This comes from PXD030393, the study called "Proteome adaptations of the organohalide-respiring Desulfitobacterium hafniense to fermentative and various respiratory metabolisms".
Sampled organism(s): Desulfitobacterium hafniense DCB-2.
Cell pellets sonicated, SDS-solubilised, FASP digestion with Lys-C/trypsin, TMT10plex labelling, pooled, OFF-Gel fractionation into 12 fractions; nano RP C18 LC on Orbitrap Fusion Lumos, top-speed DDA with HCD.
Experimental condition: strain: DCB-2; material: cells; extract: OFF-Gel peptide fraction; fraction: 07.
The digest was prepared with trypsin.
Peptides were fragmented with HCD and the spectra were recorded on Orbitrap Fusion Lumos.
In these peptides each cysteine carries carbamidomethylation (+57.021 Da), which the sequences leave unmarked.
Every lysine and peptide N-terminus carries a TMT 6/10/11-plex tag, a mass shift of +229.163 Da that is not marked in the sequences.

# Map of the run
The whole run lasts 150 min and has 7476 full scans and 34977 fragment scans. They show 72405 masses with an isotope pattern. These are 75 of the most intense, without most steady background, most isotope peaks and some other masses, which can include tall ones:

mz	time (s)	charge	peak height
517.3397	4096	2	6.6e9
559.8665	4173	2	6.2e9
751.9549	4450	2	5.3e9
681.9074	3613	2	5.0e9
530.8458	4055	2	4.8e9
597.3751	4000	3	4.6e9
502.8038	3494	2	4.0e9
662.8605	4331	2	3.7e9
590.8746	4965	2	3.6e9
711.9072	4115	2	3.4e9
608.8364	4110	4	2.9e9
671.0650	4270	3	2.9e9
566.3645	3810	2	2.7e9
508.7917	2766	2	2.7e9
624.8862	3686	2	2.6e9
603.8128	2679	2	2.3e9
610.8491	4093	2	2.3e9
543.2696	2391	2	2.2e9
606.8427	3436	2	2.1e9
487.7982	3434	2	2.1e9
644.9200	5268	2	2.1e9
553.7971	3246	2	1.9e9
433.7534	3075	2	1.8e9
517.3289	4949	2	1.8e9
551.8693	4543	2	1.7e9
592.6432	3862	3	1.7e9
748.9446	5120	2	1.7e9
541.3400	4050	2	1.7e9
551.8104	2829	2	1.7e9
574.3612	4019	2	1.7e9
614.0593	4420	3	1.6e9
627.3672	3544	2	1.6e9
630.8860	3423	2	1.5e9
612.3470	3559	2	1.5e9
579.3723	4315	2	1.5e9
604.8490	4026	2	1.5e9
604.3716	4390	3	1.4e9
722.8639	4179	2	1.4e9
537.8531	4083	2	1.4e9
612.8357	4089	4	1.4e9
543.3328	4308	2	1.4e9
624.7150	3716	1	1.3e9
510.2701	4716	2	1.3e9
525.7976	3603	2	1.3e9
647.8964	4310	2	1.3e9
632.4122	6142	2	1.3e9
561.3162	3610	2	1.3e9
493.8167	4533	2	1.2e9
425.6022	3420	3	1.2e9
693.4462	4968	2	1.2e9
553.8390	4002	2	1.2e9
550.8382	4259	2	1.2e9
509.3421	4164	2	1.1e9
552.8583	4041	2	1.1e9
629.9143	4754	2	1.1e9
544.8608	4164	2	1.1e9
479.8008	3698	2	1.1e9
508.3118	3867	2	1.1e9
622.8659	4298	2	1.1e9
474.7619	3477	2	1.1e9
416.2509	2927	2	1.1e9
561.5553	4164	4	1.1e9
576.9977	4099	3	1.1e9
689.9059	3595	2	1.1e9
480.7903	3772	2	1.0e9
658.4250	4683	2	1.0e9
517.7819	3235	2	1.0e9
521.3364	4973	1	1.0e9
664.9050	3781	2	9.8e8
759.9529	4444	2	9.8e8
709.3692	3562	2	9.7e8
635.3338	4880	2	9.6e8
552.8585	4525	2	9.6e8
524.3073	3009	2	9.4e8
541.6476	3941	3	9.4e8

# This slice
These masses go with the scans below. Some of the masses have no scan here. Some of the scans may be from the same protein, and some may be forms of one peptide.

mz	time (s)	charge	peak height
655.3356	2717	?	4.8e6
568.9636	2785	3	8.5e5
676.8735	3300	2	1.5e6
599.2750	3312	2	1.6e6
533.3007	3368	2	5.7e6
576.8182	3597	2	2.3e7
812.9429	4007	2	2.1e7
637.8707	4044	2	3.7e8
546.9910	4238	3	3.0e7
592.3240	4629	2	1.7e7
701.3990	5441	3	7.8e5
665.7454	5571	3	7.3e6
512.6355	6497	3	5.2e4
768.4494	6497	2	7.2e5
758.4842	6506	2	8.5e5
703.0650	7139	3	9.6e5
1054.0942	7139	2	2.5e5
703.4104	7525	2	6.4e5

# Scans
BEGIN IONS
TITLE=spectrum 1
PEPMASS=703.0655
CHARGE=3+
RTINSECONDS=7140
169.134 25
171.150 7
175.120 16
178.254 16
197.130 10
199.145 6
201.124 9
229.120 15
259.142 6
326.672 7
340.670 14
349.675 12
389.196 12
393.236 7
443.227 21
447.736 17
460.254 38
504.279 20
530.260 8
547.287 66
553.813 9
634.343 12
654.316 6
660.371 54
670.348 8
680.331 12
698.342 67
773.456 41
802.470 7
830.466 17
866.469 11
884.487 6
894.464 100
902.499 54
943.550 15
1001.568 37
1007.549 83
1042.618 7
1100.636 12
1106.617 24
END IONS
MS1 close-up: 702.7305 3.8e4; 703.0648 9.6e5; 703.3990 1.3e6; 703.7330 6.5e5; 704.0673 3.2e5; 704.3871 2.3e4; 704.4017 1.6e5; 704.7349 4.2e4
Annotation:
y1 +R 175.120
y4 +PST 460.254
y5 +S 547.287
y6 +L 660.371
y7 +I 773.456
y8 +E 902.499
y9 +V 1001.568
y10 +V 1100.636
b1 +Y 393.236
b4 +M[+15.9949]GT 698.342
b6 +PV 894.464
b7 +L 1007.549
b8 +V 1106.617
y2-NH3 259.142
y4-NH3 443.227
y5-NH3 530.260
y8-H2O 884.487
b4-CH4SO 634.343
b4-H2O 680.331
b6-CH4SO 830.466
b7-CH4SO 943.550
b8-CH4SO 1042.618
a4 670.348
a6 866.469
PV-CO internal 169.134
VV-CO internal 171.150
PV internal 197.130
VV internal 199.145
LS internal 201.124
VE internal 229.120
Top candidate: YM[+15.9949]GTPVLVVEILSPSTR
Estimated confidence: confident

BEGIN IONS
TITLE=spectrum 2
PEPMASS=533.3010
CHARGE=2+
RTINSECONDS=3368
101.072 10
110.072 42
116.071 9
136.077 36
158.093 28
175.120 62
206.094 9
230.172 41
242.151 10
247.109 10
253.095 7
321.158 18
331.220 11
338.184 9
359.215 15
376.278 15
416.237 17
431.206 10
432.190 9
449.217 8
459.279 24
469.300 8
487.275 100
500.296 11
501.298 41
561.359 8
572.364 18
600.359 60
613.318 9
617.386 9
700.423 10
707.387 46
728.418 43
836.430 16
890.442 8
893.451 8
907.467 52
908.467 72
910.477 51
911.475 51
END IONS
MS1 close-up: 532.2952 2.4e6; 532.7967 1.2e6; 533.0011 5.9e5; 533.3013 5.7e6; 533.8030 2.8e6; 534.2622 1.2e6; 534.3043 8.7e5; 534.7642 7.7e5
Annotation:
y1 +R 175.120
y2 +Y 338.184
y6 707.387
b1 +E 359.215
b2 +G 416.237
b3 +A 487.275
b4 +I 600.359
b5 +Q 728.418
y1-NH3 158.093
y2-NH3 321.158
y3-NH3 449.217
a1 331.220
a3 459.279
a4 572.364
a5 700.423
IQ internal 242.151
Imm-Q 101.072
Imm-Y 136.077
intact tag 230.172
Top candidate: EGAIQYR
Estimated confidence: confident

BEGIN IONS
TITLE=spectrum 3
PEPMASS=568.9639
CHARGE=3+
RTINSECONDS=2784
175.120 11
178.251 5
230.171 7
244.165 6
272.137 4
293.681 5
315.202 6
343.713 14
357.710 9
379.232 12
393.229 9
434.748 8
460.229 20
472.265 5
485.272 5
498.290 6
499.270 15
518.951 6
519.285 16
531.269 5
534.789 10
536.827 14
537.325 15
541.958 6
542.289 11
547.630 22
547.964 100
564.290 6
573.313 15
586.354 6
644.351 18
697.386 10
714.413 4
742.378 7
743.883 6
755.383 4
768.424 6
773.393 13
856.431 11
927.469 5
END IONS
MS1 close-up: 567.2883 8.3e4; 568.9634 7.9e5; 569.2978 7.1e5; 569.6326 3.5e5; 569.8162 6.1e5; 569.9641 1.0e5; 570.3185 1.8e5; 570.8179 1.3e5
Annotation:
y1 +R 175.120
y4 +GNN 460.229
y5 +L 573.313
y6 +A 644.351
y7 +E 773.393
b3 +REA 586.354
b3 2+ 293.681
b4 +Q 714.413
b4 2+ 357.710
b5 2+ +A 393.229
b7 2+ +M[+15.9949]E 531.269
y2-NH3 272.137
y7-H2O 755.383
y8-CH4SO 856.431
y9-CH4SO 927.469
b2-NH3 498.290
b4-NH3 697.386
b5-NH3 768.424
precursor-CH4SO 3+ 547.630
intact tag 230.171
Top candidate: REAQAM[+15.9949]EALGNNR
Estimated confidence: confident

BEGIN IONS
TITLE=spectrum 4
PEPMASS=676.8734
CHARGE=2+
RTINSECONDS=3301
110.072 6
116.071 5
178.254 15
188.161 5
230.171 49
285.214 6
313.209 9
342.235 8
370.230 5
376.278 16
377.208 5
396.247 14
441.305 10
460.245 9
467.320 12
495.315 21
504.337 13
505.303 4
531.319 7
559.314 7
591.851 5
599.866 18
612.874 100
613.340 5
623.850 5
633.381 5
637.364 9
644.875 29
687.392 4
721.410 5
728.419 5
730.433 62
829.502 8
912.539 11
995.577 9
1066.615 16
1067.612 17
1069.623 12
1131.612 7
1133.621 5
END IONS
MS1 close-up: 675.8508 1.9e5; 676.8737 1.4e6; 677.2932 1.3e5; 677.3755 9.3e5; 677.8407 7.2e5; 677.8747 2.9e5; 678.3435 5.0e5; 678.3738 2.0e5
Annotation:
y1 +K 376.278
y2 +Q 504.337
y3 +E 633.381
y4 +P 730.433
y5 +V 829.502
b1 +M[+15.9949] 377.208
y6-CH4SO 912.539
b2-CH4SO 460.245
b3-CH4SO 559.314
precursor-CH4SO 2+ 644.875
intact tag 230.171
Top candidate: M[+15.9949]M[+15.9949]VPEQK
Estimated confidence: fairly confident

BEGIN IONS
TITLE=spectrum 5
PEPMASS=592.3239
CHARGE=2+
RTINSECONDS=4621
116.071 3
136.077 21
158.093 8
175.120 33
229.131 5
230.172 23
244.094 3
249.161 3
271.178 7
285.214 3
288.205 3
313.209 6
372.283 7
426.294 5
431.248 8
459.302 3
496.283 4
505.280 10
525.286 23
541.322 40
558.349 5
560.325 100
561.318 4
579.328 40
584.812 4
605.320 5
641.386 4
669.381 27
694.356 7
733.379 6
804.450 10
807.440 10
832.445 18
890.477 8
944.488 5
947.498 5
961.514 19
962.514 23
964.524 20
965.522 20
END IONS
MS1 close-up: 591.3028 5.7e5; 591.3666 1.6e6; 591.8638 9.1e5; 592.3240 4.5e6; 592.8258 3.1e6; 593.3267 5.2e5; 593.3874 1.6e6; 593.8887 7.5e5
Annotation:
y1 +R 175.120
y2 +L 288.205
y4 +QY 579.328
y5 +D 694.356
y6 +L 807.440
b3 +M[+15.9949]LD 605.320
b4 +Q 733.379
y1-NH3 158.093
y2-NH3 271.178
y4-H2O 561.318
b2-CH4SO 426.294
b3-CH4SO 541.322
b4-CH4SO 669.381
b5-CH4SO 832.445
precursor-CH4SO 2+ 560.325
Imm-Y 136.077
intact tag 230.172
Top candidate: M[+15.9949]LDQYLR
Estimated confidence: confident

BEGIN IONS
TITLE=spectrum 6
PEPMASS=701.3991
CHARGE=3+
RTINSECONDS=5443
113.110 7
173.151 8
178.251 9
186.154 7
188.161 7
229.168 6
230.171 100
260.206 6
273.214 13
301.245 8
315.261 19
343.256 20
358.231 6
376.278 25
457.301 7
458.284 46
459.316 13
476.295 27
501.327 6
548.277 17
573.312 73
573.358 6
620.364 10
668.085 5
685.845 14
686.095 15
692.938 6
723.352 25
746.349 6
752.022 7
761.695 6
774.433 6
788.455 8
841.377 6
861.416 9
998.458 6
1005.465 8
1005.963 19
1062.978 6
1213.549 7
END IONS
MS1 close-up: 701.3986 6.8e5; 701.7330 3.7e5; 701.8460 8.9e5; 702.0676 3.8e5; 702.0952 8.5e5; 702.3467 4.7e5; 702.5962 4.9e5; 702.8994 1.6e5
Annotation:
y1 +K 376.278
b1 +Q 358.231
b2 +V 457.301
b3 +Y 620.364
b5 +PA 788.455
intact tag 230.171
Top candidate: QVYPAPAPPFENSVK
Estimated confidence: fairly confident

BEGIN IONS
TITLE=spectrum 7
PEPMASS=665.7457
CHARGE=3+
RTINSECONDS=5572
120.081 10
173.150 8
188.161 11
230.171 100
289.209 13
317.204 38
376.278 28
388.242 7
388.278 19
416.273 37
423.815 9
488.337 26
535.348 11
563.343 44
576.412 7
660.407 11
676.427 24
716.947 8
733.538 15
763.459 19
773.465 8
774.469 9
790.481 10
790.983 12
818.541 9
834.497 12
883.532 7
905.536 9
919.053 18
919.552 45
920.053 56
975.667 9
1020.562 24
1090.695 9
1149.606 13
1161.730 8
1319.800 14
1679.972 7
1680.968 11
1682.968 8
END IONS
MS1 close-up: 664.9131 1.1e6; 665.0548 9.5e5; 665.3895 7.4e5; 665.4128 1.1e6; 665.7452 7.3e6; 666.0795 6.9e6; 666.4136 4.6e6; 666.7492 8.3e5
Annotation:
y1 +K 376.278
y2 +K 733.538
y3 2+ +I 423.815
y4 +E 975.667
y4 2+ 488.337
y5 +D 1090.695
y6 +A 1161.730
y8 +SA 1319.800
y8 2+ 660.407
y9 2+ +L 716.947
y10 2+ +F 790.481
b1 +S 317.204
b2 +V 416.273
b3 +F 563.343
b4 +L 676.427
b5 +S 763.459
b6 +A 834.497
b7 +A 905.536
b8 +D 1020.562
b9 +E 1149.606
a1 289.209
a2 388.278
a3 535.348
Imm-F 120.081
intact tag 230.171
y10 2+ isotope 790.983
Top candidate: SVFLSAADEIKK
Estimated confidence: confident

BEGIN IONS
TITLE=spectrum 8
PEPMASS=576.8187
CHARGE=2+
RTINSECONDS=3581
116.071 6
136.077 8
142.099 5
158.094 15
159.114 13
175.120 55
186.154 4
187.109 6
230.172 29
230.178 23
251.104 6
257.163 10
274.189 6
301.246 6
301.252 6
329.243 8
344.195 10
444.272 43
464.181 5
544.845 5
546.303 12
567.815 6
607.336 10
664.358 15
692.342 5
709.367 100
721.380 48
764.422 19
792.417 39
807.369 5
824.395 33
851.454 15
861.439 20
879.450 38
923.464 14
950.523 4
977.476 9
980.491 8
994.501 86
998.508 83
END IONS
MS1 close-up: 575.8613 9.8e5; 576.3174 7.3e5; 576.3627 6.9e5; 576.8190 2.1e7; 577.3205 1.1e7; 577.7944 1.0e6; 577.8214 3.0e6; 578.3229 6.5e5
Annotation:
y1 +R 175.120
y2 +V 274.189
y6 546.303
y7 +Y 709.367
y8 +D 824.395
b1 +V 329.243
b2 +D 444.272
b3 +Y 607.336
b4 +G 664.358
b5 +G 721.380
b6 +A 792.417
b7 +S 879.450
y1-NH3 158.094
y2-NH3 257.163
y3-NH3 344.195
y7-NH3 692.342
y8-NH3 807.369
b7-H2O 861.439
a1 301.246
a6 764.422
a7 851.454
precursor-H2O 2+ 567.815
SV-CO internal 159.114
SV internal 187.109
Imm-Y 136.077
intact tag 230.172
Top candidate: VDYGGASVR
Estimated confidence: confident

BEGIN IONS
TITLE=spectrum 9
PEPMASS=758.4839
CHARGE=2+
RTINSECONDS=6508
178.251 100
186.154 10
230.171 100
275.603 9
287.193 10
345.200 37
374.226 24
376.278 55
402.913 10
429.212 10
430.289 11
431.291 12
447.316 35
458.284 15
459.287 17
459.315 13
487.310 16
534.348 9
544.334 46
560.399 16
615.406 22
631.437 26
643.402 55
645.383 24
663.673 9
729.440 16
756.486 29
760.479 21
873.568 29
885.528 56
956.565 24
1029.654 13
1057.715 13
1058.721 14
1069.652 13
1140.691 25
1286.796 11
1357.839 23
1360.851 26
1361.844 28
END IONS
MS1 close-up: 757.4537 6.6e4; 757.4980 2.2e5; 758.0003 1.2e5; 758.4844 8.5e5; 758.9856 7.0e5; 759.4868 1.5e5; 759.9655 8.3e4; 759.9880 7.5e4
Annotation:
y1 +K 376.278
y2 +A 447.316
y3 +L 560.399
y4 +A 631.437
y5 +E 760.479
y6 +I 873.568
b2 +VT 430.289
b4 +VN 643.402
b5 +I 756.486
b6 +E 885.528
b7 +A 956.565
b8 +L 1069.652
b9 +A 1140.691
a4 615.406
intact tag 230.171
Top candidate: VTVNIEALAK
Estimated confidence: tentative
Close rivals: VTVINEALAK (doubtful)
These differ by one swap of neighbours.

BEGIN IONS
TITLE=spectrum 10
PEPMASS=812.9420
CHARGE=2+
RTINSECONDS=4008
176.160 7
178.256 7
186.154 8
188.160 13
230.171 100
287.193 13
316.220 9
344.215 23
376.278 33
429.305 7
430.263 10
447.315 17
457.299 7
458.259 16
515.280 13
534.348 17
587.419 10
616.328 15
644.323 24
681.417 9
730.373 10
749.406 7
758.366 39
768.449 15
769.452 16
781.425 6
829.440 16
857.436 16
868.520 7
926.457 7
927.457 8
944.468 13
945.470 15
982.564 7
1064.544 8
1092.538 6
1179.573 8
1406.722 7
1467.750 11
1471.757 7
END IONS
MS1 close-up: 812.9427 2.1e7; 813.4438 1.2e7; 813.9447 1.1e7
Annotation:
y1 +K 376.278
y2 +A 447.315
y3 +S 534.348
y4 +F 681.417
y5 +S 768.449
b1 +G 287.193
b2 +G 344.215
b3 +N 458.259
b4 +G 515.280
b5 +E 644.323
b6 +N 758.366
b7 +V 857.436
b8 +S 944.468
y2-H2O 429.305
b8-H2O 926.457
a2 316.220
a3 430.263
a5 616.328
a6 730.373
a7 829.440
intact tag 230.171
b8-H2O isotope 927.457
b8 isotope 945.470
Top candidate: GGNGENVSFSAK
Estimated confidence: confident

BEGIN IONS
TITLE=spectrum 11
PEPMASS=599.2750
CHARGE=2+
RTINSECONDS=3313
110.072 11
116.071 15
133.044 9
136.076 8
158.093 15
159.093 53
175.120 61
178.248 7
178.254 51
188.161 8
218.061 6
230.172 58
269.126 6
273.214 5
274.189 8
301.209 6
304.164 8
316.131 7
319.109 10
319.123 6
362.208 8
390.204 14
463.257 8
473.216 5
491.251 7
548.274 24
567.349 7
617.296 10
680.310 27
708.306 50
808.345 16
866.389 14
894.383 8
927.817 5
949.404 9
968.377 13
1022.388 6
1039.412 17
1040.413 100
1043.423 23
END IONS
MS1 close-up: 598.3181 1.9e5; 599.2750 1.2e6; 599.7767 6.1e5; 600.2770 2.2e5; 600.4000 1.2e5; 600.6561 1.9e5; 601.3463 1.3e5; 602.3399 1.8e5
Annotation:
y1 +R 175.120
y2 +E 304.164
y6 808.345
b1 +C 390.204
b2 +T 491.251
b3 +G 548.274
b4 +C 708.306
b5 +W 894.383
y1-NH3 158.093
y3-NH3 473.216
a1 362.208
a2 463.257
a4 680.310
a5 866.389
TGC internal 319.109
Imm-C(cam) 133.044
Imm-W 159.093
intact tag 230.172
Top candidate: CTGCWER
Estimated confidence: confident

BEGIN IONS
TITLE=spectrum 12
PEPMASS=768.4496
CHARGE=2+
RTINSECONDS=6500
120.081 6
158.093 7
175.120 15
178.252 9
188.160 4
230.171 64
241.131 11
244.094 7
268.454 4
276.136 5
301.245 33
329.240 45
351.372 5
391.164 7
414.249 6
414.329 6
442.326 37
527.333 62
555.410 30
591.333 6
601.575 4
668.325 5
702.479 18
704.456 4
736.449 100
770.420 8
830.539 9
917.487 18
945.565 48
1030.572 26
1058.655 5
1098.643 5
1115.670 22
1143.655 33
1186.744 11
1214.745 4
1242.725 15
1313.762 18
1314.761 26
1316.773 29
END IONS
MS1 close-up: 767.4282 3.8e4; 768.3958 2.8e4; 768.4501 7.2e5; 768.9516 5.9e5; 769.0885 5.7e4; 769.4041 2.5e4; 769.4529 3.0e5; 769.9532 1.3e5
Annotation:
y1 +R 175.120
y5 591.333
b1 +V 329.240
b2 +I 442.326
b3 +L 555.410
b4 +F 702.479
b5 +Q 830.539
b6 +D 945.565
b7 +L 1058.655
b8 +G 1115.670
b9 +V 1214.745
y1-NH3 158.093
y4-CH4SO 414.249
y5-CH4SO 527.333
y7-CH4SO 770.420
y8-CH4SO 917.487
y9-CH4SO 1030.572
y10-CH4SO 1143.655
b8-NH3 1098.643
a1 301.245
a2 414.329
a9 1186.744
precursor-CH4SO 2+ 736.449
FQD internal 391.164
Imm-F 120.081
intact tag 230.171
Top candidate: VILFQDLGVM[+15.9949]R
Estimated confidence: confident

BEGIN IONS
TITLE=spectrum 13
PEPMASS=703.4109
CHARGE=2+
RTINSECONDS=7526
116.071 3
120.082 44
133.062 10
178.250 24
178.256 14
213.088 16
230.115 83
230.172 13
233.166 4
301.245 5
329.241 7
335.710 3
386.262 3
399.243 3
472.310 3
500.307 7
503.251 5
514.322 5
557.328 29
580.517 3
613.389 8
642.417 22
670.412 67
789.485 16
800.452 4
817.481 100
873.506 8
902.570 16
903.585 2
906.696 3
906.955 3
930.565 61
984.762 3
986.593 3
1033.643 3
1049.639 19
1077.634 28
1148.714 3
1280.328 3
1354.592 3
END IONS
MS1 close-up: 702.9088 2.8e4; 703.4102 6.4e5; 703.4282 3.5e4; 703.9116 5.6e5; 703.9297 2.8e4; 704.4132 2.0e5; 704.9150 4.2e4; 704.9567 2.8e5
Annotation:
y1 +N 133.062
y2 +P 230.115
b1 +V 329.241
b2 +G 386.262
b3 +N 500.307
b4 +G 557.328
b5 +I 670.412
b6 +F 817.481
b7 +L 930.565
b8 +F 1077.634
y2-NH3 213.088
b6-NH3 800.452
a1 301.245
a3 472.310
a5 642.417
a6 789.485
a7 902.570
a8 1049.639
Imm-F 120.082
intact tag 230.172
Top candidate: VGNGIFLFVPN
Estimated confidence: confident

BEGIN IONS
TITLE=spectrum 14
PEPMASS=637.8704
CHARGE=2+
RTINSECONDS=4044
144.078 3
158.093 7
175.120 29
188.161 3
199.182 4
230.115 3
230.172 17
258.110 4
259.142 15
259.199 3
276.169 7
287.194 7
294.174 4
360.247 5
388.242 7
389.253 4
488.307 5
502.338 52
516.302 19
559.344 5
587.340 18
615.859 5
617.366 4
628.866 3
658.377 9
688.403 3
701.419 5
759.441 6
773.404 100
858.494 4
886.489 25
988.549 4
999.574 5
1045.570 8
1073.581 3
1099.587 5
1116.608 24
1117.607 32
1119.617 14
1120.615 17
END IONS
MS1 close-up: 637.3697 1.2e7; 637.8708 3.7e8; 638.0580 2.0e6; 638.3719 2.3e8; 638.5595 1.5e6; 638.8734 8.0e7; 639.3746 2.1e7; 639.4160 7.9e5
Annotation:
y1 +R 175.120
y2 +T 276.169
y3 +I 389.253
y4 +L 502.338
y5 +D 617.366
y6 +A 688.403
y7 +A 759.441
y9 +TQ 988.549
b1 +G 287.194
b2 +T 388.242
b3 +Q 516.302
b4 +A 587.340
b5 +A 658.377
b6 +D 773.404
b7 +L 886.489
b8 +I 999.574
y1-NH3 158.093
y2-NH3 259.142
a1 259.199
a2 360.247
a3 488.307
a4 559.344
a7 858.494
precursor-H2O 2+ 628.866
TQ internal 230.115
AAD internal 258.110
intact tag 230.172
Top candidate: GTQAADLITR
Estimated confidence: confident

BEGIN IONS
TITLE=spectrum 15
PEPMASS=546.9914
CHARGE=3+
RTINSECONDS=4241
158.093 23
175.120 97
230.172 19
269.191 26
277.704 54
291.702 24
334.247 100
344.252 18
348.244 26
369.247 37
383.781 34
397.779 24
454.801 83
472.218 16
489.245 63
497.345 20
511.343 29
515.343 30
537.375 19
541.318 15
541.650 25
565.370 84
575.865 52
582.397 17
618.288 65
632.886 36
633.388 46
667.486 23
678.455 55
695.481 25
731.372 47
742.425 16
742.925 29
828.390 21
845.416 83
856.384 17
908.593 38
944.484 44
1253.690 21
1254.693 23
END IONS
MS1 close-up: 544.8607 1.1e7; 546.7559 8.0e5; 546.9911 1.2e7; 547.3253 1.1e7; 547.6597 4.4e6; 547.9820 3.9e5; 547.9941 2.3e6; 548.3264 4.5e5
Annotation:
y1 +R 175.120
y4 +NAE 489.245
y5 +E 618.288
y6 +L 731.372
y7 +N 845.416
y8 +V 944.484
y11 +PVI 1253.690
b3 +RPV 582.397
b3 2+ 291.702
b4 +I 695.481
b4 2+ 348.244
b5 2+ +V 397.779
b6 +N 908.593
b6 2+ 454.801
b7 2+ +L 511.343
b8 2+ +E 575.865
b9 2+ +N 632.886
y1-NH3 158.093
y4-NH3 472.218
y7-NH3 828.390
b3-NH3 565.370
b4-NH3 678.455
a4 667.486
precursor-NH3 3+ 541.318
intact tag 230.172
precursor-NH3 3+ isotope 541.650
b9 2+ isotope 633.388
y11 isotope 1254.693
Top candidate: RPVIVNLENAER
Estimated confidence: confident

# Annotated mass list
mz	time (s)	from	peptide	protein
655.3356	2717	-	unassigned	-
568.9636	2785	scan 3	REAQAM[+15.9949]EALGNNR	Phage shock protein A, PspA (B8G2I5)
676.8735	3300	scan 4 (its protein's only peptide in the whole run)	M[+15.9949]M[+15.9949]VPEQK	Xylose isomerase-like TIM barrel domain-containing protein (Q24TI3) (rests on one peptide)
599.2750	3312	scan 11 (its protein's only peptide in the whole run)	CTGCWER	4Fe-4S ferredoxin iron-sulfur binding domain protein (B8FUK5) (rests on one peptide)
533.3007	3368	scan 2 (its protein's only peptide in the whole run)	EGAIQYR	RND related barrel-sandwich hybrid domain-containing protein (B8FT42) (rests on one peptide)
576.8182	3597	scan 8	VDYGGASVR	Reductive dehalogenase (B8FVZ1)
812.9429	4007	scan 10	GGNGENVSFSAK	SHOCT domain-containing protein (B8FS47)
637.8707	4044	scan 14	GTQAADLITR	adk
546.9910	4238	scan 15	RPVIVNLENAER	sepF
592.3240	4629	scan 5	M[+15.9949]LDQYLR	Phage shock protein A, PspA (B8G2I5)
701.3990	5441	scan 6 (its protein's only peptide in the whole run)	QVYPAPAPPFENSVK	Secreted protein (B8FQ22) (rests on one peptide)
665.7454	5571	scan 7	SVFLSAADEIKK	SHOCT domain-containing protein (B8FS47)
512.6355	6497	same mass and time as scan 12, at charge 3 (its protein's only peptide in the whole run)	VILFQDLGVM[+15.9949]R	Transcriptional regulator, CdaR (B8FUW6) (rests on one peptide)
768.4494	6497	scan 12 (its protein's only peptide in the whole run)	VILFQDLGVM[+15.9949]R	Transcriptional regulator, CdaR (B8FUW6) (rests on one peptide)
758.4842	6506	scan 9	VTVNIEALAK (uncertain)	-
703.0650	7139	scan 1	YM[+15.9949]GTPVLVVEILSPSTR	Prevent-host-death family protein (B8FT50)
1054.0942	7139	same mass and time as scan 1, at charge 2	YM[+15.9949]GTPVLVVEILSPSTR	Prevent-host-death family protein (B8FT50)
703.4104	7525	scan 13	VGNGIFLFVPN	sepF

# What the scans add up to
- Scans 3 and 5: 2 peptides of Phage shock protein A, PspA (Dhaf_3317, B8G2I5). These scans cover residues 28-34 and 71-83 of its 222 residues.
- Scans 7 and 10: 2 peptides of SHOCT domain-containing protein (Dhaf_2151, B8FS47). These scans cover residues 56-67 and 120-131 of its 156 residues.
- Scans 13 and 15: 2 peptides of Cell division protein SepF (sepF, Q24TG6). These scans cover residues 83-94 and 118-128 of its 151 residues.